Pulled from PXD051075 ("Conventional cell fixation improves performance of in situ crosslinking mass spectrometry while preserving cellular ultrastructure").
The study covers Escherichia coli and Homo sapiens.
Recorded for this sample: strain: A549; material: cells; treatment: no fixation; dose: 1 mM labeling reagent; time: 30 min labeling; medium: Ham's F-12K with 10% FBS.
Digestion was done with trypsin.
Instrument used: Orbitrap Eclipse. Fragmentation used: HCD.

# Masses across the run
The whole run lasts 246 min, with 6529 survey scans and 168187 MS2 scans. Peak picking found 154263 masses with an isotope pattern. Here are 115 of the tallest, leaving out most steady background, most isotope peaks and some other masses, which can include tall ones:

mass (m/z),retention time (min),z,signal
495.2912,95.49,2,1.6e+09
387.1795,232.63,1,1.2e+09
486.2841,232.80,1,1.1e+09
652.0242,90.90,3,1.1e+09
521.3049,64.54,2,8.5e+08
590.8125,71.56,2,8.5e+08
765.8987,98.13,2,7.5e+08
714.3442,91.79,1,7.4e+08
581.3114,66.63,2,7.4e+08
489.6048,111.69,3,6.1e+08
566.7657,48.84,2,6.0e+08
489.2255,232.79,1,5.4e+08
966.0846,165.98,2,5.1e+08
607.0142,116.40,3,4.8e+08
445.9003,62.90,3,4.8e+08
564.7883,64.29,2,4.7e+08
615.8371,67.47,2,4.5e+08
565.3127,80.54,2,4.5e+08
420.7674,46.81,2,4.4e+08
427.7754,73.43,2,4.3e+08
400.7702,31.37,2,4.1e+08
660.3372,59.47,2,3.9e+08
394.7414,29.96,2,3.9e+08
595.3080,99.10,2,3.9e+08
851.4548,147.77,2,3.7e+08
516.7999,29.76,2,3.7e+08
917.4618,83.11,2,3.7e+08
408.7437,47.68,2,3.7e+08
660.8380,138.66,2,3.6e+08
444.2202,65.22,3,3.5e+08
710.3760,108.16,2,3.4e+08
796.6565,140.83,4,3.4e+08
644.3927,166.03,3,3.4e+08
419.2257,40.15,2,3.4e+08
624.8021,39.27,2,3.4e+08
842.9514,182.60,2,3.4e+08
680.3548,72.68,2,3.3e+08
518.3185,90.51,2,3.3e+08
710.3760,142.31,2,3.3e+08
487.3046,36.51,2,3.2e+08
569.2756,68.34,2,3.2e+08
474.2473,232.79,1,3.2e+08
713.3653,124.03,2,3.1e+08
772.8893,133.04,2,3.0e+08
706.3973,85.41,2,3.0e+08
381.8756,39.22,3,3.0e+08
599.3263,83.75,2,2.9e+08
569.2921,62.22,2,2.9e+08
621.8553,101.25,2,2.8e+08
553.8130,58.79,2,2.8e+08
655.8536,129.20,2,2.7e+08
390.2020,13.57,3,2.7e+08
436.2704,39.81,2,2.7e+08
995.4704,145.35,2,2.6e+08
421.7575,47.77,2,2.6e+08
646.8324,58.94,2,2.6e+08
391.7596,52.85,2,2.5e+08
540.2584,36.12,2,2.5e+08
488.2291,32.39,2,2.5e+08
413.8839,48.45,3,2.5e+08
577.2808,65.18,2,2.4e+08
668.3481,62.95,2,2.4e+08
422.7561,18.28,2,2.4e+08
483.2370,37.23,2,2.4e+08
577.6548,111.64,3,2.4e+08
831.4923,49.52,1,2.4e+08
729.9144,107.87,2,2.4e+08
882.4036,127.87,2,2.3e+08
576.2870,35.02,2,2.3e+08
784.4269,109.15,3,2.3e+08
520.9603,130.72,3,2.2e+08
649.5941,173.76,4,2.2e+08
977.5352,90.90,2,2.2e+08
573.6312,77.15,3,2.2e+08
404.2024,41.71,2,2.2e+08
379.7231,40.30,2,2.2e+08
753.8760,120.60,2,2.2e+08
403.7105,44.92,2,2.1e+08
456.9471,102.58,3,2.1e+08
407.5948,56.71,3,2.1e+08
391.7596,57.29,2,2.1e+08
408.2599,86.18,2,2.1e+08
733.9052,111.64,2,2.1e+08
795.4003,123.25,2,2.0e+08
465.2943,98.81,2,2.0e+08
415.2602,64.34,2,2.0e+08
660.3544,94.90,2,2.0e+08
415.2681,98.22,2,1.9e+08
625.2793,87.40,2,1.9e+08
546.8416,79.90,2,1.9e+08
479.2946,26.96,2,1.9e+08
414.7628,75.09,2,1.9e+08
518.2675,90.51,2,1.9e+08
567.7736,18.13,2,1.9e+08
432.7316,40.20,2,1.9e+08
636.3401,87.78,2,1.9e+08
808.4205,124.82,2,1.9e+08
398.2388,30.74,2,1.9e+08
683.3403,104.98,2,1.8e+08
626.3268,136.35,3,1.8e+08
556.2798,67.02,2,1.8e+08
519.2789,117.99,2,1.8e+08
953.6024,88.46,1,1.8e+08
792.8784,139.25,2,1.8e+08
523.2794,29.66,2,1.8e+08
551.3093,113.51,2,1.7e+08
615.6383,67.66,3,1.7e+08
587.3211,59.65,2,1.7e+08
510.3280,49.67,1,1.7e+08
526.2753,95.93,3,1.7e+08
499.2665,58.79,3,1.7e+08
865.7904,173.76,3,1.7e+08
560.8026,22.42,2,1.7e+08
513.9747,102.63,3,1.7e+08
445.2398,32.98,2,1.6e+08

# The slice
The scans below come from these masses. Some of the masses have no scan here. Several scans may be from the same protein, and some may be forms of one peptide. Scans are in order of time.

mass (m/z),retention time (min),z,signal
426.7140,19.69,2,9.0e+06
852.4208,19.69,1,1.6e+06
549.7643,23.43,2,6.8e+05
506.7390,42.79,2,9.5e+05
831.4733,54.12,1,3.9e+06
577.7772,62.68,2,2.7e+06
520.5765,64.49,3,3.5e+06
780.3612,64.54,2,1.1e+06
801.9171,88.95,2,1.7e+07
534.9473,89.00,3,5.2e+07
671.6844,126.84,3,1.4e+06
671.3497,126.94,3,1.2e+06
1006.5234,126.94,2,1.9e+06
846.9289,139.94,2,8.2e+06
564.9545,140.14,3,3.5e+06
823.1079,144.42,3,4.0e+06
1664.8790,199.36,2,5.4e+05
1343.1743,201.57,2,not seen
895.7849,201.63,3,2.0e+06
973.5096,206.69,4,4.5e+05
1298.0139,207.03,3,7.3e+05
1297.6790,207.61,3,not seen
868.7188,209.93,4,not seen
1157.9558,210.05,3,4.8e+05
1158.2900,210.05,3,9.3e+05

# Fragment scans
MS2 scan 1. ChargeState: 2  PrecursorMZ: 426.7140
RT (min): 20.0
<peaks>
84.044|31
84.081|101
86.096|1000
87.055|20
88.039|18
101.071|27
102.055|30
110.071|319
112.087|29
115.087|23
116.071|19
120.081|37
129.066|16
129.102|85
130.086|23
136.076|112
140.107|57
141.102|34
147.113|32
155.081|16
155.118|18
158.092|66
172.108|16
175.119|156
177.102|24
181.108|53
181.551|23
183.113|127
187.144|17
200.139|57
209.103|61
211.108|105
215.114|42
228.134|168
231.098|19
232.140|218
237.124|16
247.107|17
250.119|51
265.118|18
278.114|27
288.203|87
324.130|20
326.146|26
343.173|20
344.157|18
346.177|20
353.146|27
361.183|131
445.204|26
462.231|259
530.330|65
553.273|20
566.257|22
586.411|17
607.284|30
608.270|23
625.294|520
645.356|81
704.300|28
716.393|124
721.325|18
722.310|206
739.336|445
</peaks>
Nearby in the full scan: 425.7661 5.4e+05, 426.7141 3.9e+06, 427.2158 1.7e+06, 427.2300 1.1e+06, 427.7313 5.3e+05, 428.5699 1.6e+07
Proposed sequence: INYTEGR (confidence 0.99)
Source protein: Glucose-6-phosphate isomerase (GPI, P06744)
Assigned peaks: 175.119 is y1, 232.140 is y2, 361.183 is y3, 462.231 is y4, 625.294 is y5, 739.336 is y6, 228.134 is b2, 158.092 is y1-NH3, 215.114 is y2-NH3, 343.173 is y3-H2O, 344.157 is y3-NH3, 445.204 is y4-NH3, 607.284 is y5-H2O, 608.270 is y5-NH3, 721.325 is y6-H2O, 722.310 is y6-NH3, 211.108 is b2-NH3, 200.139 is a2, 231.098 is TE internal, 237.124 is YT-CO internal, 247.107 is YT-H2O internal, 250.119 is NY-CO internal, 265.118 is YT internal, 278.114 is NY internal, 84.044 is immonium E-H2O, 86.096 is immonium L/I, 87.055 is immonium N, 102.055 is immonium E, 112.087 is immonium R-NH3, 136.076 is immonium Y
Probably mixed in: HADLEIR (2+, m/z 427.23): 209.103 is b2, 288.203 is y2, 324.130 is b3, 530.330 is y4, 566.257 is b5, 645.356 is y5, 716.393 is y6

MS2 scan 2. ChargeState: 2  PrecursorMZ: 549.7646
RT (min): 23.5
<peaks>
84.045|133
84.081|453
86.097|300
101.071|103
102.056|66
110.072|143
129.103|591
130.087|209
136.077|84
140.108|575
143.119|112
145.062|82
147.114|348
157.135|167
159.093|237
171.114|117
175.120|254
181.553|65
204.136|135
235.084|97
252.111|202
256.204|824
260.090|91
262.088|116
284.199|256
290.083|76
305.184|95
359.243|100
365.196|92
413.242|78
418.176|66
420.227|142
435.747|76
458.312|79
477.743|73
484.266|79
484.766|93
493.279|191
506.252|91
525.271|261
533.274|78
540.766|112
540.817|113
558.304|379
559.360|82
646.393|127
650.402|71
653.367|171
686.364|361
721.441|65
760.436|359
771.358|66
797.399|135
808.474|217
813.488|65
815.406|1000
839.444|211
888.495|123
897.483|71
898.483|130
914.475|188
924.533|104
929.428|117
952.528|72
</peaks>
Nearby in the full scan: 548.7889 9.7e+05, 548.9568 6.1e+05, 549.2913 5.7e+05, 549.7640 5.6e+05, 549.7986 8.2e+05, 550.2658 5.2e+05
Proposed sequence: SGDWKGYTGK (confidence 0.99)
Source protein: Glucose-6-phosphate isomerase (GPI, P06744)
Assigned peaks: 147.114 is y1, 204.136 is y2, 305.184 is y3, 525.271 is y5, 653.367 is y6, 839.444 is y7, 420.227 is y7(2+), 477.743 is y8(2+), 506.252 is y9(2+), 145.062 is b2, 260.090 is b3, 129.103 is y1-H2O, 130.087 is y1-NH3, 540.766 is p-H2O(2+), 84.081 is immonium K-NH3, 136.077 is immonium Y, 159.093 is immonium W
Probably mixed in: NPQNSTVLAR (2+, m/z 550.30): 175.120 is y1, 359.243 is y3, 458.312 is y4, 559.360 is y5, 646.393 is y6, 760.436 is y7, 888.495 is y8

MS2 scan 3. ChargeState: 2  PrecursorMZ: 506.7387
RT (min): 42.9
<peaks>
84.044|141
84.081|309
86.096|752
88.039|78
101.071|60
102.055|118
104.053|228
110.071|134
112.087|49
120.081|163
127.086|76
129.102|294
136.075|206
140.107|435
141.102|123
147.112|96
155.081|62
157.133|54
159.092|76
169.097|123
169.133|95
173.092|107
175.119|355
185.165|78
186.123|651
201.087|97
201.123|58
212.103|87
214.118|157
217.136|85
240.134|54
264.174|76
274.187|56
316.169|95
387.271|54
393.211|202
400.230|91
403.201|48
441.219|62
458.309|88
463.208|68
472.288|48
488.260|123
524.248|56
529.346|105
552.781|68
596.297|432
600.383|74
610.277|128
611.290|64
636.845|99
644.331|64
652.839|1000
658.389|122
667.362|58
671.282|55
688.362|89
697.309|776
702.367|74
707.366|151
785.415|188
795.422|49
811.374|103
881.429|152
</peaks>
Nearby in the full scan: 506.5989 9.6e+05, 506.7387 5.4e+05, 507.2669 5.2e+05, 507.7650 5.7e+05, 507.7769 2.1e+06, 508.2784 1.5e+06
Proposed sequence: MK[+56.0262]SFC[+57.0215]QR (confidence 0.90)
Source protein: Glucose-6-phosphate isomerase (GPI, P06744)
Assigned peaks: 175.119 is y1, 463.208 is y3, 610.277 is y4, 697.309 is y5, 881.429 is y6, 441.219 is y6(2+), 316.169 is b2, 403.201 is b3, 84.044 is immonium Q-NH3, 101.071 is immonium Q, 104.053 is immonium M, 112.087 is immonium R-NH3, 120.081 is immonium F

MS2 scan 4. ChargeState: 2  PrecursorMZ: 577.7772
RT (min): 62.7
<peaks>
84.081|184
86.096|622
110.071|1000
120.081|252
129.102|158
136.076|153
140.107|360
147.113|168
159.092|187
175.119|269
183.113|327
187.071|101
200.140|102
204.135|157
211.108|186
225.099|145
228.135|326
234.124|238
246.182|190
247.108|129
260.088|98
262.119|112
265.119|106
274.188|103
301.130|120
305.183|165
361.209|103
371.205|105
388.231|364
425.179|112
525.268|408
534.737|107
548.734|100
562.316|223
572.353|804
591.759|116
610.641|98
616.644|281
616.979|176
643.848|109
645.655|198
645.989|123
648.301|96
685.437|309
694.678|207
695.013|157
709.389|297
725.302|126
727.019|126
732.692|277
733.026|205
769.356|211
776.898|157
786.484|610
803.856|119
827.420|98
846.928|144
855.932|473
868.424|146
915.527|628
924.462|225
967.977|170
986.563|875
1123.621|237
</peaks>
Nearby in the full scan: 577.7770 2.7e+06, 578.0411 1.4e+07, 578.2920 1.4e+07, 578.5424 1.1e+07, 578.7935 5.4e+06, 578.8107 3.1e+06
Proposed sequence: SGDWK[+56.0262]GYTGK (confidence 0.40)
Source protein: Glucose-6-phosphate isomerase (GPI, P06744), if the peptide is right
Assigned peaks: 147.113 is y1, 204.135 is y2, 305.183 is y3, 525.268 is y5, 709.389 is y6, 260.088 is b3, 129.102 is y1-H2O, 84.081 is immonium K-NH3, 136.076 is immonium Y, 159.092 is immonium W

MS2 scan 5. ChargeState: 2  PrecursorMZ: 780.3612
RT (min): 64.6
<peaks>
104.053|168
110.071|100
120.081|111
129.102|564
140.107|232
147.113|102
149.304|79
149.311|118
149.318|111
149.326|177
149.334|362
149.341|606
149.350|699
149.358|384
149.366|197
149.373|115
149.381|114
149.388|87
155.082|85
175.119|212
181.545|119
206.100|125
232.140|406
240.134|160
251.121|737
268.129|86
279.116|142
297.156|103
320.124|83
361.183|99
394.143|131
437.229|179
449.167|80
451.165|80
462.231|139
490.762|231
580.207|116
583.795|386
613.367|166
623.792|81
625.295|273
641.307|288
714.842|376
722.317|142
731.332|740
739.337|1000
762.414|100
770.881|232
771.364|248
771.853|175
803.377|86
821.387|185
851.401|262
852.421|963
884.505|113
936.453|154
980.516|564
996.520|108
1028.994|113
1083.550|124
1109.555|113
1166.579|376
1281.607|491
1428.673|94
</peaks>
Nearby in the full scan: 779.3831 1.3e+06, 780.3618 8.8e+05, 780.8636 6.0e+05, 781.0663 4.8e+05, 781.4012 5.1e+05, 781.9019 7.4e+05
Against scan 1, the neutral mass is about 707.29 Da heavier. The peaks in common include scan 1's y1, y2, y3, y4, y5 and y6.
Proposed sequence: MFN[+0.9840]GEKINYTEGR (confidence 0.99)
Source protein: Glucose-6-phosphate isomerase (GPI, P06744)
Assigned peaks: 175.119 is y1, 232.140 is y2, 361.183 is y3, 462.231 is y4, 625.295 is y5, 739.337 is y6, 852.421 is y7, 980.516 is y8, 490.762 is y8(2+), 1109.555 is y9, 1166.579 is y10, 583.795 is y10(2+), 1281.607 is y11, 641.307 is y11(2+), 1428.673 is y12, 714.842 is y12(2+), 279.116 is b2, 394.143 is b3, 451.165 is b4, 580.207 is b5, 821.387 is b7, 722.317 is y6-NH3, 803.377 is b7-H2O, 251.121 is a2, 771.853 is p-NH3(2+), 320.124 is FN[+0.9840]G internal, 449.167 is FN[+0.9840]GE internal, 104.053 is immonium M, 120.081 is immonium F

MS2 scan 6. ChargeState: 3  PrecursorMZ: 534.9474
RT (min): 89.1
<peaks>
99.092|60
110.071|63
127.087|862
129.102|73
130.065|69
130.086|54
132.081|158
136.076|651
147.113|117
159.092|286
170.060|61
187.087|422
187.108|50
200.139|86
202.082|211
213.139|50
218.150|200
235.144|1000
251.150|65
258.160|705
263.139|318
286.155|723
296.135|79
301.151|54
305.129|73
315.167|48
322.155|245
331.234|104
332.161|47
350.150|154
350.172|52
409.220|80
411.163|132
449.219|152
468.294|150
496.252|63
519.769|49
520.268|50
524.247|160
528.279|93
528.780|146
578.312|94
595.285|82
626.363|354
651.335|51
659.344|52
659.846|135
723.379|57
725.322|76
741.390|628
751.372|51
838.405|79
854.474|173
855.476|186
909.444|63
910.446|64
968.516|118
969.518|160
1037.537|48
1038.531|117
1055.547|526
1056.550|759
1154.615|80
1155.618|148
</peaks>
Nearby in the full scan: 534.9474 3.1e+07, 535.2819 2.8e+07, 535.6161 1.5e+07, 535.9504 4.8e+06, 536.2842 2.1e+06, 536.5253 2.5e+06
Proposed sequence: VWYVSNIDGTHIAK (confidence 0.99)
Source protein: Glucose-6-phosphate isomerase (GPI, P06744)
Assigned peaks: 147.113 is y1, 218.150 is y2, 331.234 is y3, 468.294 is y4, 626.363 is y6, 741.390 is y7, 854.474 is y8, 968.516 is y9, 1055.547 is y10, 528.279 is y10(2+), 1154.615 is y11, 659.344 is y12(2+), 286.155 is b2, 449.219 is b3, 129.102 is y1-H2O, 130.086 is y1-NH3, 200.139 is y2-H2O, 723.379 is y7-H2O, 1037.537 is y10-H2O, 1038.531 is y10-NH3, 519.769 is y10-NH3(2+), 258.160 is a2, 187.108 is VS internal, 202.082 is SN internal, 235.144 is YV-CO internal, 251.150 is HI internal, 263.139 is YV internal, 296.135 is GTH internal, 301.151 is VSN internal, 315.167 is SNI internal, 322.155 is WY-CO internal, 332.161 is YVS-H2O internal, 350.150 is WY internal, 350.172 is YVS internal, 409.220 is GTHI internal, 411.163 is DGTH internal, 110.071 is immonium H, 136.076 is immonium Y, 159.092 is immonium W, 520.268 is y10-NH3(2+)+i, 855.476 is y8+i

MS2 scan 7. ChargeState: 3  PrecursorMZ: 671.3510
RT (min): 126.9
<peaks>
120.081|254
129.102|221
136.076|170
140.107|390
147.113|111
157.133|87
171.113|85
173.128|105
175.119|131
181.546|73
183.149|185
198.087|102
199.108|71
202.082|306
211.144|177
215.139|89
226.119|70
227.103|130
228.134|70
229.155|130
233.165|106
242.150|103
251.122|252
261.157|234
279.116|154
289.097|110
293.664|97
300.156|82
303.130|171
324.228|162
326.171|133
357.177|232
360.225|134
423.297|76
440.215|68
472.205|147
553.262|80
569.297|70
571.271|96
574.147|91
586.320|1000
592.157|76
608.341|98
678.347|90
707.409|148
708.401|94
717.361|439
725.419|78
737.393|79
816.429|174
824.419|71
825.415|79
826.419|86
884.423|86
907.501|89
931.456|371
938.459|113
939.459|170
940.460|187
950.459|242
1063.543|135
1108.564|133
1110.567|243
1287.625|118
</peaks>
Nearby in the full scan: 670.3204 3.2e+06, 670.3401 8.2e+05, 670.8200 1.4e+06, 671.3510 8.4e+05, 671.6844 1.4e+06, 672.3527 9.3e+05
Proposed sequence: SNTPILVDGK[+56.0262]DVMPEVNK (confidence 0.90)
Source protein: Glucose-6-phosphate isomerase (GPI, P06744)
Assigned peaks: 147.113 is y1, 261.157 is y2, 360.225 is y3, 586.320 is y5, 293.664 is y5(2+), 717.361 is y6, 816.429 is y7, 931.456 is y8, 1287.625 is y11, 202.082 is b2, 303.130 is b3, 725.419 is b7, 129.102 is y1-H2O, 569.297 is y5-NH3, 608.341 is b6-H2O, 707.409 is b7-H2O, 324.228 is PIL internal, 326.171 is PEV internal, 357.177 is DGK[+56.0262] internal, 423.297 is PILV internal, 440.215 is PEVN internal, 472.205 is DGK[+56.0262]D internal

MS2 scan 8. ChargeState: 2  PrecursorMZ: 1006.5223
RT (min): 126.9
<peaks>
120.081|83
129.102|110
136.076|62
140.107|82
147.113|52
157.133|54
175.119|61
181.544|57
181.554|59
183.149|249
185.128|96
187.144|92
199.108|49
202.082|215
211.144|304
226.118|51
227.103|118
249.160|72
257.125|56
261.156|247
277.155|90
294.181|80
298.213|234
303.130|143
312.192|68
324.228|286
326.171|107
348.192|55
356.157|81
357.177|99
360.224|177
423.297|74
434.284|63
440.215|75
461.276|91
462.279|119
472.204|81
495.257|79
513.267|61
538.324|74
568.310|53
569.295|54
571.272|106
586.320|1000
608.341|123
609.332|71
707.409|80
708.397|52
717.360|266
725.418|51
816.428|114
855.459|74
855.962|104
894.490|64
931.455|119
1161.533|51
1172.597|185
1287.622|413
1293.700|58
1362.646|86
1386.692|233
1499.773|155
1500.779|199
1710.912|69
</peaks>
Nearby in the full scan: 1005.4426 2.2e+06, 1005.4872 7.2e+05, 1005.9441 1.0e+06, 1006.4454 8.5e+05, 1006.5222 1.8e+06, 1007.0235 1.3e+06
Same neutral mass as scan 7, at another charge and at about the same time. The peaks in common include that scan's y1, y2, y3, y5, y6, y7, y8 and y11.
Proposed sequence: SNTPILVDGK[+56.0262]DVMPEVNK (confidence 0.90)
Source protein: Glucose-6-phosphate isomerase (GPI, P06744)
Assigned peaks: 147.113 is y1, 261.156 is y2, 360.224 is y3, 586.320 is y5, 717.360 is y6, 816.428 is y7, 931.455 is y8, 1172.597 is y10, 1287.622 is y11, 1386.692 is y12, 1499.773 is y13, 855.459 is y15(2+), 202.082 is b2, 303.130 is b3, 513.267 is b5, 725.418 is b7, 129.102 is y1-H2O, 568.310 is y5-H2O, 569.295 is y5-NH3, 495.257 is b5-H2O, 608.341 is b6-H2O, 707.409 is b7-H2O, 708.397 is b7-NH3, 183.149 is PI-CO internal, 199.108 is TP internal, 211.144 is PI internal, 227.103 is PE internal, 294.181 is TPI-H2O internal, 312.192 is TPI internal, 324.228 is PIL internal, 326.171 is PEV internal, 357.177 is DGK[+56.0262] internal, 423.297 is PILV internal, 440.215 is PEVN internal, 472.204 is DGK[+56.0262]D internal, 538.324 is PILVD internal, 855.962 is y15(2+)+i, 1500.779 is y13+i

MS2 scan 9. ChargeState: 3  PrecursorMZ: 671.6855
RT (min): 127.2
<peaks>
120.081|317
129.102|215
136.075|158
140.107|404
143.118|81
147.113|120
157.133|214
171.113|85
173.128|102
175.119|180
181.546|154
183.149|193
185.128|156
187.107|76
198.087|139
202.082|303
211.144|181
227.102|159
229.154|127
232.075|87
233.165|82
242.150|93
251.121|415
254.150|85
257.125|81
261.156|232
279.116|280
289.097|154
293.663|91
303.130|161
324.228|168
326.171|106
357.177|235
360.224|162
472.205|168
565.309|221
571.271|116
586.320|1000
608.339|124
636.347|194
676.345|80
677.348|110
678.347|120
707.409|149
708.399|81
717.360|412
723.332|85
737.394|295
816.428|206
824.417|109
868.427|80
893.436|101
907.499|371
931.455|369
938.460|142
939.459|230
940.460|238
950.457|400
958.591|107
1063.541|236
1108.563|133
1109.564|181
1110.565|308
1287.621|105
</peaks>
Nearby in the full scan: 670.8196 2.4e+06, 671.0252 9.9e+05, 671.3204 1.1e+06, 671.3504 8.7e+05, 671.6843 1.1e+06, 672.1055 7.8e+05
Proposed sequence: SNTPILVDGK[+56.0262]DVMPEVNK as its M+1 isotope (confidence 0.90)
Source protein: Glucose-6-phosphate isomerase (GPI, P06744)
Assigned peaks: 147.113 is y1, 261.156 is y2, 360.224 is y3, 586.320 is y5, 293.663 is y5(2+), 717.360 is y6, 816.428 is y7, 931.455 is y8, 1287.621 is y11, 202.082 is b2, 303.130 is b3, 129.102 is y1-H2O, 608.339 is b6-H2O, 707.409 is b7-H2O, 708.399 is b7-NH3, 324.228 is PIL internal, 326.171 is PEV internal, 357.177 is DGK[+56.0262] internal, 472.205 is DGK[+56.0262]D internal

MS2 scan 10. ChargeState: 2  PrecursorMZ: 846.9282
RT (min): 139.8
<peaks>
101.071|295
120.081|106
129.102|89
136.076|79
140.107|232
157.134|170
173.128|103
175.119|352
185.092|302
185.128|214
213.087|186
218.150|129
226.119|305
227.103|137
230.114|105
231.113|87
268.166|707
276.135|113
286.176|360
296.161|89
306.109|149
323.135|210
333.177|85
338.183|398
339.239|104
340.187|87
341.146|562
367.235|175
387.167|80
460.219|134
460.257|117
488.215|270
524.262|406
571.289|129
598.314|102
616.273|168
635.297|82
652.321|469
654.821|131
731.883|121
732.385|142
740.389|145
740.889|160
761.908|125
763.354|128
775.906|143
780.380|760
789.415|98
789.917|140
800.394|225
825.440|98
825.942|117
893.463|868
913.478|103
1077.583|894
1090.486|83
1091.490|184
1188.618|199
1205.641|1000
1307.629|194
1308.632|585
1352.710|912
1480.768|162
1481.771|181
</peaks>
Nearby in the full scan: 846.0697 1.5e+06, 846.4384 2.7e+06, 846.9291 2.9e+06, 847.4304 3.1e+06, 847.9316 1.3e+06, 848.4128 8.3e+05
Proposed sequence: DPQFQK[+56.0262]LQQWYR (confidence 0.90)
Source protein: Glucose-6-phosphate isomerase (GPI, P06744)
Assigned peaks: 175.119 is y1, 338.183 is y2, 524.262 is y3, 652.321 is y4, 780.380 is y5, 893.463 is y6, 1077.583 is y7, 1205.641 is y8, 1352.710 is y9, 1480.768 is y10, 740.889 is y10(2+), 789.415 is y11(2+), 213.087 is b2, 341.146 is b3, 488.215 is b4, 616.273 is b5, 800.394 is b6, 913.478 is b7, 635.297 is y4-NH3, 763.354 is y5-NH3, 1188.618 is y8-NH3, 323.135 is b3-H2O, 185.092 is a2, 460.219 is a4, 226.119 is PQ internal, 276.135 is QF internal, 460.257 is FQK[+56.0262] internal, 101.071 is immonium Q, 120.081 is immonium F, 136.076 is immonium Y, 789.917 is y11(2+)+i, 1481.771 is y10+i

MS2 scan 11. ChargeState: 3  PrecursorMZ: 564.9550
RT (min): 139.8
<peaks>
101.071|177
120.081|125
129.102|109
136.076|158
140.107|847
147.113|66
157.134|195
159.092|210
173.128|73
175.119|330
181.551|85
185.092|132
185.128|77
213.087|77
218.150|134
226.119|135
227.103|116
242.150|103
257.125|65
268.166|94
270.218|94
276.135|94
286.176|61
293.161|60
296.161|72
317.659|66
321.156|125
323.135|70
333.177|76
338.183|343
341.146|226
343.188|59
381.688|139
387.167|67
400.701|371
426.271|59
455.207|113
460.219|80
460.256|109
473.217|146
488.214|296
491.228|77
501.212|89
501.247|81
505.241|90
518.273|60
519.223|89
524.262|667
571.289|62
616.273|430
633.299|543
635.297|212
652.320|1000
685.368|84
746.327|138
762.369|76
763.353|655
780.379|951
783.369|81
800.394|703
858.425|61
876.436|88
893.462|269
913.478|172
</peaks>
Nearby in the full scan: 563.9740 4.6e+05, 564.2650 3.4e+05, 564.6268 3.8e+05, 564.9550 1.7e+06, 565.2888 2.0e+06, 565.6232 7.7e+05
The same neutral mass as scan 10, at another charge and at about the same time. Shared peaks include that scan's b6, b7, y1, y2, y3, y4, y5 and y6.
Proposed sequence: DPQFQK[+56.0262]LQQWYR (confidence 0.90)
Source protein: Glucose-6-phosphate isomerase (GPI, P06744)
Assigned peaks: 175.119 is y1, 338.183 is y2, 524.262 is y3, 652.320 is y4, 780.379 is y5, 893.462 is y6, 213.087 is b2, 341.146 is b3, 488.214 is b4, 616.273 is b5, 800.394 is b6, 400.701 is b6(2+), 913.478 is b7, 321.156 is y2-NH3, 635.297 is y4-NH3, 763.353 is y5-NH3, 876.436 is y6-NH3, 323.135 is b3-H2O, 783.369 is b6-NH3, 185.092 is a2, 460.219 is a4, 226.119 is PQ internal, 242.150 is LQ internal, 257.125 is QQ internal, 276.135 is QF internal, 426.271 is QK[+56.0262]L internal, 460.256 is FQK[+56.0262] internal, 501.247 is PQFQ internal, 685.368 is PQFQK[+56.0262] internal, 101.071 is immonium Q, 120.081 is immonium F, 136.076 is immonium Y, 159.092 is immonium W

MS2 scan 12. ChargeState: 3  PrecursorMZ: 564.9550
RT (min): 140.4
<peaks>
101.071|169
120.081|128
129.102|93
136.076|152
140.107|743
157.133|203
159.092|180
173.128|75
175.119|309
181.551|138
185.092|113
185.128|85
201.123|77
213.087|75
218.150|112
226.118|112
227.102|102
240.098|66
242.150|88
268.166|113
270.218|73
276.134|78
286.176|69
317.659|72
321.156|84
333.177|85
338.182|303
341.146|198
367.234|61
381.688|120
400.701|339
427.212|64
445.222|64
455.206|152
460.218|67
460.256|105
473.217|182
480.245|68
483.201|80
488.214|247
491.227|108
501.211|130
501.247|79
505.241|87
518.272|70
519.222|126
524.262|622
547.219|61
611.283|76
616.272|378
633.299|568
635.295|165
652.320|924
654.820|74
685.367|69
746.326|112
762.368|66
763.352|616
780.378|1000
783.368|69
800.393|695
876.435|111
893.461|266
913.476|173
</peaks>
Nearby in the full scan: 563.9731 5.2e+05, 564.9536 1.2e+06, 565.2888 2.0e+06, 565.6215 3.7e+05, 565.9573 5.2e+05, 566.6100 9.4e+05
The same precursor as scan 11. The peaks in common include scan 11's b6(2+), b7, y1, y2, y3, y4, y5 and y6.
Proposed sequence: DPQFQK[+56.0262]LQQWYR (confidence 0.90)
Source protein: Glucose-6-phosphate isomerase (GPI, P06744)
Assigned peaks: 175.119 is y1, 338.182 is y2, 524.262 is y3, 652.320 is y4, 780.378 is y5, 893.461 is y6, 213.087 is b2, 341.146 is b3, 488.214 is b4, 616.272 is b5, 800.393 is b6, 400.701 is b6(2+), 913.476 is b7, 321.156 is y2-NH3, 635.295 is y4-NH3, 763.352 is y5-NH3, 876.435 is y6-NH3, 783.368 is b6-NH3, 185.092 is a2, 460.218 is a4, 226.118 is PQ internal, 242.150 is LQ internal, 276.134 is QF internal, 460.256 is FQK[+56.0262] internal, 501.247 is PQFQ internal, 685.367 is PQFQK[+56.0262] internal, 101.071 is immonium Q, 120.081 is immonium F, 136.076 is immonium Y, 159.092 is immonium W

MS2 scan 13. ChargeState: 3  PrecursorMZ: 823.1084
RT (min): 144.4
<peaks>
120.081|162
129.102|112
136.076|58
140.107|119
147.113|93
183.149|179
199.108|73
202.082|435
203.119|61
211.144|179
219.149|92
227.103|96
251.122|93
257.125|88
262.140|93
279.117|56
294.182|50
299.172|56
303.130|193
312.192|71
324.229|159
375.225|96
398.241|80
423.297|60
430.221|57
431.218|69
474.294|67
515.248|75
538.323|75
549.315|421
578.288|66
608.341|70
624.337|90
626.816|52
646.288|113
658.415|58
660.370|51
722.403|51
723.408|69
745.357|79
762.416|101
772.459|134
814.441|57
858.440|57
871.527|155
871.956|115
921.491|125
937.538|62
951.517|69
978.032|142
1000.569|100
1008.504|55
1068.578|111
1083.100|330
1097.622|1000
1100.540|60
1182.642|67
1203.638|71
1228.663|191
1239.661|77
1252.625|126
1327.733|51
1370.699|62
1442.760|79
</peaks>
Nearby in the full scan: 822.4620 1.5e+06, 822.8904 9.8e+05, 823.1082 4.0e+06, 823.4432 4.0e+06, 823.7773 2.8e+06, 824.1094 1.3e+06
Compared with scan 7, the neutral mass is about 455.27 Da heavier. The peaks in common include scan 7's b2, b3 and y1.
Proposed sequence: SNTPILVDGKDVMPEVNK[+56.0262]VLDK (confidence 0.90)
Source protein: Glucose-6-phosphate isomerase (GPI, P06744)
Assigned peaks: 147.113 is y1, 262.140 is y2, 375.225 is y3, 474.294 is y4, 658.415 is y5, 772.459 is y6, 871.527 is y7, 1000.569 is y8, 1097.622 is y9, 549.315 is y9(2+), 1228.663 is y10, 1327.733 is y11, 1442.760 is y12, 814.441 is y14(2+), 871.956 is y15(2+), 921.491 is y16(2+), 978.032 is y17(2+), 1083.100 is y19(2+), 722.403 is y19(3+), 202.082 is b2, 303.130 is b3, 1239.661 is b12, 1370.699 is b13, 129.102 is y1-H2O, 608.341 is b6-H2O, 183.149 is PI-CO internal, 199.108 is TP internal, 211.144 is PI internal, 227.103 is PE internal, 294.182 is TPI-H2O internal, 299.172 is NK[+56.0262] internal, 312.192 is TPI internal, 324.229 is PIL internal, 398.241 is VNK[+56.0262] internal, 423.297 is PILV internal, 538.323 is PILVD internal, 624.337 is PEVNK[+56.0262] internal, 723.408 is PEVNK[+56.0262]V internal

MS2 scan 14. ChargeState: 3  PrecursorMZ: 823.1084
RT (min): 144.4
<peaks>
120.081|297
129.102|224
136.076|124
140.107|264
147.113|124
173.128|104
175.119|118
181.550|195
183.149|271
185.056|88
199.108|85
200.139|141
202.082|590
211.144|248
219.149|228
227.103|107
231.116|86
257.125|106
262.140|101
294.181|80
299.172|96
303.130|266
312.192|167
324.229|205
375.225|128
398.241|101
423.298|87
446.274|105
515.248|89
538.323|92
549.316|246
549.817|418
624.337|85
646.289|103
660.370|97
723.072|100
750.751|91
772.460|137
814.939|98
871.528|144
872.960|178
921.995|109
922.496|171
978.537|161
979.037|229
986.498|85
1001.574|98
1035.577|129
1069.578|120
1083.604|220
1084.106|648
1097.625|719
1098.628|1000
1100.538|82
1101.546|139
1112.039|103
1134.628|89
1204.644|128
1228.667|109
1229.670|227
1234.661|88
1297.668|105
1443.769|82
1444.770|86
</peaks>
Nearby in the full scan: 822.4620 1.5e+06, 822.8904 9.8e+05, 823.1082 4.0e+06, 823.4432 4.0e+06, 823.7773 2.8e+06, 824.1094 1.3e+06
Proposed sequence: SNTPILVDGKDVMPEVNK[+56.0262]VLDK (confidence 0.40)
Source protein: Glucose-6-phosphate isomerase (GPI, P06744), if the peptide is right
Assigned peaks: 147.113 is y1, 262.140 is y2, 375.225 is y3, 772.460 is y6, 871.528 is y7, 1097.625 is y9, 549.316 is y9(2+), 1228.667 is y10, 202.082 is b2, 303.130 is b3, 129.102 is y1-H2O, 185.056 is b2-NH3, 294.181 is TPI-H2O internal, 312.192 is TPI internal, 324.229 is PIL internal, 398.241 is VNK[+56.0262] internal, 423.298 is PILV internal, 538.323 is PILVD internal, 624.337 is PEVNK[+56.0262] internal

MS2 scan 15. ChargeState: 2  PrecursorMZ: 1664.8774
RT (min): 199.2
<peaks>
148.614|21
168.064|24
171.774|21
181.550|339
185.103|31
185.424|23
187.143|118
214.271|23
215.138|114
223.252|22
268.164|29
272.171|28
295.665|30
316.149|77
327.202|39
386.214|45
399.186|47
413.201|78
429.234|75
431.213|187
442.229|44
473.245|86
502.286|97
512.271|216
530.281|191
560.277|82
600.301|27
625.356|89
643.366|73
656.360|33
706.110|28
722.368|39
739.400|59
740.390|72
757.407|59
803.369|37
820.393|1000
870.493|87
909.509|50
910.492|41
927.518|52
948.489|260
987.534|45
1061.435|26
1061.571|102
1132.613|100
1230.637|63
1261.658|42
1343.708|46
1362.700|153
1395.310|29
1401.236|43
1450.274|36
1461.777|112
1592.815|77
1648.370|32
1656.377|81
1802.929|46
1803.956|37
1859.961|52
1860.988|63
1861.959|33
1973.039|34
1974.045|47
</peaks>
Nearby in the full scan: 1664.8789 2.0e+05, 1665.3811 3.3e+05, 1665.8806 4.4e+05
Proposed sequence: TITDVINIGIGGSDLGPLMVTEALKPYSSGGPR (confidence 0.99)
Source protein: Glucose-6-phosphate isomerase (GPI, P06744)
Assigned peaks: 272.171 is y2, 386.214 is y4, 473.245 is y5, 560.277 is y6, 820.393 is y8, 948.489 is y9, 1061.571 is y10, 1132.613 is y11, 1261.658 is y12, 1362.700 is y13, 1461.777 is y14, 1592.815 is y15, 1802.929 is y17, 1859.961 is y18, 1973.039 is y19, 1343.708 is y27(2+), 215.138 is b2, 431.213 is b4, 530.281 is b5, 643.366 is b6, 757.407 is b7, 870.493 is b8, 927.518 is b9, 803.369 is y8-NH3, 413.201 is b4-H2O, 512.271 is b5-H2O, 625.356 is b6-H2O, 739.400 is b7-H2O, 740.390 is b7-NH3, 909.509 is b9-H2O, 910.492 is b9-NH3, 187.143 is a2, 502.286 is a5, 1656.377 is p-NH3(2+), 268.164 is LGP internal, 316.149 is TDV internal, 327.202 is VIN internal, 429.234 is ITDV internal, 442.229 is DVIN internal, 1974.045 is y19+i

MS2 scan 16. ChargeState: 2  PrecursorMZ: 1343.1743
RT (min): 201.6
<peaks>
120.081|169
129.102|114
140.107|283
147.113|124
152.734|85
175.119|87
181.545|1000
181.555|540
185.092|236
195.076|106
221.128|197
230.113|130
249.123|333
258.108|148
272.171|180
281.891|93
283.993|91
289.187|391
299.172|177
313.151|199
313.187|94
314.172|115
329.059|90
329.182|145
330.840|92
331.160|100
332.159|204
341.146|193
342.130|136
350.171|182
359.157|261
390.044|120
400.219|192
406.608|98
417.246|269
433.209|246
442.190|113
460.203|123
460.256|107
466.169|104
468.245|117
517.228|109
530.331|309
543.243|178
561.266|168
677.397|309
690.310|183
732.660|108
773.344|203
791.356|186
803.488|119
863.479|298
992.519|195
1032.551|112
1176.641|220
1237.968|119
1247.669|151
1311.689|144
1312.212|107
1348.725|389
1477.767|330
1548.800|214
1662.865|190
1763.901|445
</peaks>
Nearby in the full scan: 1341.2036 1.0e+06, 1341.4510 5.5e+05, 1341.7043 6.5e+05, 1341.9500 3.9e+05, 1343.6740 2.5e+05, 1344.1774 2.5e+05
Proposed sequence: TFTTQETITNAETAK[+56.0262]EWFLQAAK (confidence 0.90)
Source protein: Glucose-6-phosphate isomerase (GPI, P06744)
Assigned peaks: 147.113 is y1, 289.187 is y3, 417.246 is y4, 530.331 is y5, 677.397 is y6, 863.479 is y7, 992.519 is y8, 1176.641 is y9, 1247.669 is y10, 1348.725 is y11, 1477.767 is y12, 1548.800 is y13, 1763.901 is y15, 249.123 is b2, 350.171 is b3, 129.102 is y1-H2O, 400.219 is y4-NH3, 332.159 is b3-H2O, 433.209 is b4-H2O, 561.266 is b5-H2O, 690.310 is b6-H2O, 791.356 is b7-H2O, 221.128 is a2, 230.113 is TQ internal, 258.108 is QE internal, 313.151 is TTQ-H2O internal, 313.187 is LQA internal, 314.172 is K[+56.0262]E internal, 329.182 is ITN internal, 331.160 is TTQ internal, 341.146 is TQE-H2O internal, 359.157 is TQE internal, 460.203 is TTQE internal, 460.256 is FLQA internal, 120.081 is immonium F

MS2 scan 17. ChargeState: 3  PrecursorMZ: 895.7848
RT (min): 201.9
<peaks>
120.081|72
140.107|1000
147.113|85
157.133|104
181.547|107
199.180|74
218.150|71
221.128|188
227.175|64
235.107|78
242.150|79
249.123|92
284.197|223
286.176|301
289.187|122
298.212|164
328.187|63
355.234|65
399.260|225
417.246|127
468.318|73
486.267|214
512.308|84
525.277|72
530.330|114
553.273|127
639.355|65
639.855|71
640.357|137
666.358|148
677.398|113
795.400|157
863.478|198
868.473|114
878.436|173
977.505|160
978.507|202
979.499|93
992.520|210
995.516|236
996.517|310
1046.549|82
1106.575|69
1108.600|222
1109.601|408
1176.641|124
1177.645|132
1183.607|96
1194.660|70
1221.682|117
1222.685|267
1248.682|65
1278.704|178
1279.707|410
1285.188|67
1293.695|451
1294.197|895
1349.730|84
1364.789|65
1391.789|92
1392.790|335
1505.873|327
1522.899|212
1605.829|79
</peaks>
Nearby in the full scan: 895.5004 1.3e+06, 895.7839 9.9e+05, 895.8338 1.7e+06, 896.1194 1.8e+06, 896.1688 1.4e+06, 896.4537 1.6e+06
Proposed sequence: TFTTQETITNAETAK[+56.0262]EWFLQAAK (confidence 0.40)
Source protein: Glucose-6-phosphate isomerase (GPI, P06744), if the peptide is right
Assigned peaks: 147.113 is y1, 218.150 is y2, 289.187 is y3, 417.246 is y4, 530.330 is y5, 677.398 is y6, 863.478 is y7, 992.520 is y8, 1176.641 is y9, 249.123 is b2, 666.358 is y11-NH3(2+), 221.128 is a2, 120.081 is immonium F, 1177.645 is y9+i

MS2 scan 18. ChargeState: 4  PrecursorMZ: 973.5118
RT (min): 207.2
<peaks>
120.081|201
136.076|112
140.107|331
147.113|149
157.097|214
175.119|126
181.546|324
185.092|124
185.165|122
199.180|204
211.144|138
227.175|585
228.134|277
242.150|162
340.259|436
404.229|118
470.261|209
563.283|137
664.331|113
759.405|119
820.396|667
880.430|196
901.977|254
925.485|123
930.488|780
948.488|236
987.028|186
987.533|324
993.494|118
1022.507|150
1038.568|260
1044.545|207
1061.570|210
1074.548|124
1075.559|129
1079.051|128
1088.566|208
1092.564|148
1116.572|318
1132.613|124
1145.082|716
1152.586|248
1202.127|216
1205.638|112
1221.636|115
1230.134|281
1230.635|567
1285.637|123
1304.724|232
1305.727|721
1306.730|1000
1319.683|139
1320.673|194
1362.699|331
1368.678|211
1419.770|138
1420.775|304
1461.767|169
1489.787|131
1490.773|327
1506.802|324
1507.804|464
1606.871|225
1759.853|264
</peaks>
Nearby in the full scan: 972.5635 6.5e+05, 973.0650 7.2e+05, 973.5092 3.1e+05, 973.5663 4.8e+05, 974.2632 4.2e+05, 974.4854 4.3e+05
Against scan 15, the neutral mass is about 562.28 Da heavier. Recurring here: scan 15's y8, y9, y10, y11, y13 and y14. Shifted by that mass: that scan's b4 to 993.494 (b9 here), b5 to 1092.564 (b10 here), b6 to 1205.638 (b11 here), b7 to 1319.683 (b12 here), b9 to 1489.787 (b14 here).
Proposed sequence: GYTGK[+56.0262]TITDVINIGIGGSDLGPLMVTEALKPYSSGGPR (confidence 0.80)
Source protein: Glucose-6-phosphate isomerase (GPI, P06744), if the peptide is right
Assigned peaks: 175.119 is y1, 820.396 is y8, 948.488 is y9, 1061.570 is y10, 1132.613 is y11, 1362.699 is y13, 1461.767 is y14, 901.977 is y17(2+), 930.488 is y18(2+), 987.028 is y19(2+), 1044.545 is y20(2+), 1116.572 is y22(2+), 1145.082 is y23(2+), 1230.134 is y25(2+), 563.283 is b5, 664.331 is b6, 993.494 is b9, 1092.564 is b10, 1205.638 is b11, 1319.683 is b12, 1489.787 is b14, 1079.051 is y21-H2O(2+), 759.405 is b7-H2O, 1074.548 is b10-H2O, 228.134 is GIG internal, 136.076 is immonium Y, 987.533 is y19(2+)+i, 1075.559 is b10-H2O+i, 1230.635 is y25(2+)+i

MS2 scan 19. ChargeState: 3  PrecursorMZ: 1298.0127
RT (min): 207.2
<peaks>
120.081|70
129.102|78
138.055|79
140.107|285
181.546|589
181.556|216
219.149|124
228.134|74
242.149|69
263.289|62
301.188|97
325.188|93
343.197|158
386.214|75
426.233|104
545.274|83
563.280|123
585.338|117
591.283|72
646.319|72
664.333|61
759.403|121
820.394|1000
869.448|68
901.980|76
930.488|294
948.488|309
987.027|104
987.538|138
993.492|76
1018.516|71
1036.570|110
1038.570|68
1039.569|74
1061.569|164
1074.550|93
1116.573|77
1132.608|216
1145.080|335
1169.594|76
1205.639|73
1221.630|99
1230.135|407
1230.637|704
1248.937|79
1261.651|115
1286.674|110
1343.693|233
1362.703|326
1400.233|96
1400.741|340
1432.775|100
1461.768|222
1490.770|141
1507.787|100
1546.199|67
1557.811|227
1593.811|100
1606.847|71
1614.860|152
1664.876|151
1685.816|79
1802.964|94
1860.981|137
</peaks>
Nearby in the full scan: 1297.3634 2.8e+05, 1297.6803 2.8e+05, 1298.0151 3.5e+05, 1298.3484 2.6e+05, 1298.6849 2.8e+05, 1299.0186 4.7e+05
Proposed sequence: GYTGK[+56.0262]TITDVINIGIGGSDLGPLMVTEALKPYSSGGPR as its M+1 isotope (confidence 0.90)
Source protein: Glucose-6-phosphate isomerase (GPI, P06744)
Assigned peaks: 386.214 is y4, 820.394 is y8, 948.488 is y9, 1061.569 is y10, 1132.608 is y11, 1261.651 is y12, 1362.703 is y13, 1461.768 is y14, 1802.964 is y17, 901.980 is y17(2+), 930.488 is y18(2+), 987.027 is y19(2+), 1116.573 is y22(2+), 1145.080 is y23(2+), 1230.135 is y25(2+), 1286.674 is y26(2+), 1343.693 is y27(2+), 1400.233 is y28(2+), 1557.811 is y31(2+), 1664.876 is y33(2+), 563.280 is b5, 664.333 is b6, 993.492 is b9, 1205.639 is b11, 1432.775 is b13, 1221.630 is y25-NH3(2+), 545.274 is b5-H2O, 646.319 is b6-H2O, 759.403 is b7-H2O, 1074.550 is b10-H2O, 228.134 is IN internal, 242.149 is GK[+56.0262] internal, 325.188 is TGK[+56.0262]-H2O internal, 343.197 is TGK[+56.0262] internal, 987.538 is y19(2+)+i, 1230.637 is y25(2+)+i, 1400.741 is y28(2+)+i

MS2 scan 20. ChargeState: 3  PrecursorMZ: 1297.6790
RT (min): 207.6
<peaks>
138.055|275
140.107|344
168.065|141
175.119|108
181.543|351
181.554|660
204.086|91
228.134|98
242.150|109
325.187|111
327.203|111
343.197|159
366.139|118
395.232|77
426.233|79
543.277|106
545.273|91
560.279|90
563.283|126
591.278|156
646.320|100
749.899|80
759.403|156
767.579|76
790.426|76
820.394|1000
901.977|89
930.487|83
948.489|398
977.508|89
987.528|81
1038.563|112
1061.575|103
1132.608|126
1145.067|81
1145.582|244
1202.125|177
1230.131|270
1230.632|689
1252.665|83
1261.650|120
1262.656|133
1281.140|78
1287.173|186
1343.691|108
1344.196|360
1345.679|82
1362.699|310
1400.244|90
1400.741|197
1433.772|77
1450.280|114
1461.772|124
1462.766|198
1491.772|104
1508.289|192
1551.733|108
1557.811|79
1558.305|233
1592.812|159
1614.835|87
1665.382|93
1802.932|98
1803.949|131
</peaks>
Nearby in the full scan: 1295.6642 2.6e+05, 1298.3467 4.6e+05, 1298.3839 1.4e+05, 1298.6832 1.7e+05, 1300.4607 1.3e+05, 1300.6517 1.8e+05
Relative to scan 15, the neutral mass is about 562.27 Da heavier. Recurring here: that scan's y10, y11, y12, y13, y14, y15, y17 and y27(2+).
Proposed sequence: GYTGK[+56.0262]TITDVINIGIGGSDLGPLMVTEALKPYSSGGPR (confidence 0.90)
Source protein: Glucose-6-phosphate isomerase (GPI, P06744)
Assigned peaks: 175.119 is y1, 560.279 is y6, 820.394 is y8, 948.489 is y9, 1061.575 is y10, 1132.608 is y11, 1261.650 is y12, 1362.699 is y13, 1461.772 is y14, 1592.812 is y15, 1802.932 is y17, 901.977 is y17(2+), 930.487 is y18(2+), 1230.131 is y25(2+), 1343.691 is y27(2+), 1400.244 is y28(2+), 1557.811 is y31(2+), 563.283 is b5, 1803.949 is b18, 1345.679 is y13-NH3, 545.273 is b5-H2O, 646.320 is b6-H2O, 759.403 is b7-H2O, 228.134 is GIG internal, 325.187 is TGK[+56.0262]-H2O internal, 327.203 is VIN internal, 343.197 is TGK[+56.0262] internal, 1230.632 is y25(2+)+i, 1262.656 is y12+i, 1400.741 is y28(2+)+i, 1462.766 is y14+i, 1558.305 is y31(2+)+i

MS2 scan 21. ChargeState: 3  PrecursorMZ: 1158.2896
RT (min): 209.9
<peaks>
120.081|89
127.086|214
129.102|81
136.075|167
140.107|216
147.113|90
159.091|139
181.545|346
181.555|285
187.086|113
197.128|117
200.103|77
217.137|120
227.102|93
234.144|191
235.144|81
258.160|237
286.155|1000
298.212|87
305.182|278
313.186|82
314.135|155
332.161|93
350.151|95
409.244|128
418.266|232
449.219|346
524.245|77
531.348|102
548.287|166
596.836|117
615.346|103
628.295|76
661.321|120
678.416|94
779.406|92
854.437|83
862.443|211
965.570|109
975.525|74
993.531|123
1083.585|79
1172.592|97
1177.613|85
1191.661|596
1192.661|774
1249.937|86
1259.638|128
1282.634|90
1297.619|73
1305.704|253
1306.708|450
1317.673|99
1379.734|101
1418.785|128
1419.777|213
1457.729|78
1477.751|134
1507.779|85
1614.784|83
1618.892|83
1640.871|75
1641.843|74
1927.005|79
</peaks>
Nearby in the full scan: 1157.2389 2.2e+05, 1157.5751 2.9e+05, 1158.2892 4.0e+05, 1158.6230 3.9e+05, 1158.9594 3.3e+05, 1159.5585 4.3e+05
Compared with scan 6, the neutral mass is about 1870.03 Da heavier. Shared peaks include that scan's b2, b3 and y1.
Proposed sequence: VWYVSNIDGTHIAK[+57.0215]TLAQLNPESSLFIIASK (confidence 0.50) or VWYVSNIDGTH[+57.0215]IAKTLAQLNPESSLFIIASK (confidence 0.15) or VWYVSNID[+57.0215]GTHIAKTLAQLNPESSLFIIASK (confidence 0.10)
Too few site-determining ions to place the modification firmly.
Source protein: Glucose-6-phosphate isomerase (GPI, P06744), if the peptide is right
Assigned peaks, assuming the first: 147.113 is y1, 234.144 is y2, 305.182 is y3, 418.266 is y4, 531.348 is y5, 678.416 is y6, 965.570 is y9, 1191.661 is y11, 1305.704 is y12, 1418.785 is y13, 1419.777 is y26(2+), 286.155 is b2, 449.219 is b3, 548.287 is b4, 862.443 is b7, 1641.843 is b14, 1927.005 is b17, 129.102 is y1-H2O, 628.295 is b11-NH3(2+), 258.160 is a2, 200.103 is AQ internal, 227.102 is PE internal, 298.212 is IIA internal, 313.186 is LAQ internal, 314.135 is PES internal, 350.151 is WY internal, 661.321 is PESSLF internal, 120.081 is immonium F, 136.075 is immonium Y, 159.091 is immonium W, 1192.661 is y11+i

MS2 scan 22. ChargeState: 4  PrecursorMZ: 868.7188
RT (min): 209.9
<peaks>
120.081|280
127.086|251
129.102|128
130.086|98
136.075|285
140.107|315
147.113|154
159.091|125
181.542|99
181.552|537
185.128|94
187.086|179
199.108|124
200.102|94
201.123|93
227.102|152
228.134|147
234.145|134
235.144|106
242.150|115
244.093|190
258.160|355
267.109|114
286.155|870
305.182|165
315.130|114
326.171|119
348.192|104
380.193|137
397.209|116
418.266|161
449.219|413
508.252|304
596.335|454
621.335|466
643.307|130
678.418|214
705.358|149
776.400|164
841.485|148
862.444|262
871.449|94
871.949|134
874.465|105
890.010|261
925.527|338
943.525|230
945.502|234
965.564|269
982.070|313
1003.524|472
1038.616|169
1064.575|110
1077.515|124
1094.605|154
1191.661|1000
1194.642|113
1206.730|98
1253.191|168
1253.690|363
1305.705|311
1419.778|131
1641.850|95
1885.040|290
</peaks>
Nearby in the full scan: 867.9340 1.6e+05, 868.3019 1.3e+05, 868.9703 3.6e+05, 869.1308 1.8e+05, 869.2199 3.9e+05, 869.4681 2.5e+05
Proposed sequence: VWYVSNIDGTHIAK[+56.0262]TLAQLNPESSLFIIASK (confidence 0.35)
Source protein: Glucose-6-phosphate isomerase (GPI, P06744), if the peptide is right
Assigned peaks: 147.113 is y1, 234.145 is y2, 305.182 is y3, 418.266 is y4, 678.418 is y6, 965.564 is y9, 1094.605 is y10, 1191.661 is y11, 596.335 is y11(2+), 1305.705 is y12, 286.155 is b2, 449.219 is b3, 862.444 is b7, 871.449 is b15(2+), 129.102 is y1-H2O, 130.086 is y1-NH3, 201.123 is y4-NH3(2+), 258.160 is a2, 185.128 is IA internal, 199.108 is PE-CO internal, 200.102 is AQ internal, 227.102 is PE internal, 228.134 is NI internal, 242.150 is QL internal, 348.192 is SLF internal, 120.081 is immonium F, 136.075 is immonium Y, 159.091 is immonium W, 871.949 is b15(2+)+i

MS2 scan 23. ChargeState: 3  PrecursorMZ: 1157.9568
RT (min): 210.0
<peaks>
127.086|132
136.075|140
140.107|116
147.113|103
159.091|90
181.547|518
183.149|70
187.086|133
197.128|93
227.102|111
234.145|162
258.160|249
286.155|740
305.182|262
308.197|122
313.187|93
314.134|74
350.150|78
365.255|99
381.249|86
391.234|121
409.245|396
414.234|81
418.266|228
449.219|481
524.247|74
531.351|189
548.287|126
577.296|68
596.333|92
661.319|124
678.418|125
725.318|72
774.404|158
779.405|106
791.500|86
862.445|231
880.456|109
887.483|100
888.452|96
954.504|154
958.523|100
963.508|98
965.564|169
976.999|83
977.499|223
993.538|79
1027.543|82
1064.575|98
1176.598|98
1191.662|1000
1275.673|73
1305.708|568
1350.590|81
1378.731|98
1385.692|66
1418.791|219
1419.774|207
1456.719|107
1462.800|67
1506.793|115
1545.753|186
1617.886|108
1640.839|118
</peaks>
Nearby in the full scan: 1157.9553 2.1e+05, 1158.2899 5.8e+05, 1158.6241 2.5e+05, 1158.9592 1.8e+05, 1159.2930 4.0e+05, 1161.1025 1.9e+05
Relative to scan 6, this peptide measures about 1869.03 Da heavier. Recurring here: that scan's b2, b3 and y1. Shifted by that mass, divided by the ion's charge: scan 6's y10(2+) to 1462.800 (y27(2+) here).
Proposed sequence: VWYVSNIDGTHIAK[+56.0262]TLAQLNPESSLFIIASK (confidence 0.90)
Source protein: Glucose-6-phosphate isomerase (GPI, P06744)
Assigned peaks: 147.113 is y1, 234.145 is y2, 305.182 is y3, 418.266 is y4, 531.351 is y5, 678.418 is y6, 791.500 is y7, 965.564 is y9, 1191.662 is y11, 596.333 is y11(2+), 1305.708 is y12, 1418.791 is y13, 1617.886 is y15, 1462.800 is y27(2+), 286.155 is b2, 449.219 is b3, 548.287 is b4, 862.445 is b7, 1385.692 is b12, 1456.719 is b13, 1640.839 is b14, 963.508 is b17(2+), 1027.543 is b18(2+), 954.504 is b17-H2O(2+), 258.160 is a2, 227.102 is PE internal, 313.187 is LAQ internal, 314.134 is PES internal, 350.150 is WY internal, 414.234 is VSNI internal, 661.319 is PESSLF internal, 136.075 is immonium Y, 159.091 is immonium W

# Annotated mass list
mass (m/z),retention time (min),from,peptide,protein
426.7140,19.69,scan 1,INYTEGR,GPI
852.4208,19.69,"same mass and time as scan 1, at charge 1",INYTEGR,GPI
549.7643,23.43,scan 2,SGDWKGYTGK,GPI
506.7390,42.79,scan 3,MK[+56.0262]SFC[+57.0215]QR,GPI
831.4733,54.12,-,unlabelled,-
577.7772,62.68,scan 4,SGDWK[+56.0262]GYTGK (only a guess),"GPI, if the peptide is right"
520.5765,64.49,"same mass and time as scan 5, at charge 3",MFN[+0.9840]GEKINYTEGR,GPI
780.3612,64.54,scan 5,MFN[+0.9840]GEKINYTEGR,GPI
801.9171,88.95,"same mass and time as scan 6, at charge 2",VWYVSNIDGTHIAK,GPI
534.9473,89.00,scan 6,VWYVSNIDGTHIAK,GPI
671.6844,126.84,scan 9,SNTPILVDGK[+56.0262]DVMPEVNK as its M+1 isotope,GPI
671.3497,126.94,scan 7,SNTPILVDGK[+56.0262]DVMPEVNK,GPI
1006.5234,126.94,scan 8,SNTPILVDGK[+56.0262]DVMPEVNK,GPI
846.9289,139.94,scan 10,DPQFQK[+56.0262]LQQWYR,GPI
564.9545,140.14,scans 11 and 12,DPQFQK[+56.0262]LQQWYR,GPI
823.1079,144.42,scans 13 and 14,SNTPILVDGKDVMPEVNK[+56.0262]VLDK,GPI
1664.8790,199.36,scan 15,TITDVINIGIGGSDLGPLMVTEALKPYSSGGPR,GPI
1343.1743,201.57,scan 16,TFTTQETITNAETAK[+56.0262]EWFLQAAK,GPI
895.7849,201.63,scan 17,TFTTQETITNAETAK[+56.0262]EWFLQAAK (only a guess),"GPI, if the peptide is right"
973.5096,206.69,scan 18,GYTGK[+56.0262]TITDVINIGIGGSDLGPLMVTEALKPYSSGGPR (uncertain),"GPI, if the peptide is right"
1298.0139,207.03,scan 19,GYTGK[+56.0262]TITDVINIGIGGSDLGPLMVTEALKPYSSGGPR as its M+1 isotope,GPI
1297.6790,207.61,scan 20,GYTGK[+56.0262]TITDVINIGIGGSDLGPLMVTEALKPYSSGGPR,GPI
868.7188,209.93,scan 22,VWYVSNIDGTHIAK[+56.0262]TLAQLNPESSLFIIASK (only a guess),"GPI, if the peptide is right"
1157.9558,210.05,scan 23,VWYVSNIDGTHIAK[+56.0262]TLAQLNPESSLFIIASK,GPI
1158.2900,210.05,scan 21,VWYVSNIDGTHIAK[+57.0215]TLAQLNPESSLFIIASK (uncertain),"GPI, if the peptide is right"

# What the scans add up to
- Scans 1, 2, 3, 5, 6, 7, 8, 9, 10, 11, 12, 13, 15, 16, 19, 20 and 23: 12 peptides of Glucose-6-phosphate isomerase (GPI, P06744). These scans cover residues 7-18, 84-96, 107-135 and 138-234 of its 558 residues. Scans 4, 14, 17, 18, 21 and 22 may belong here too.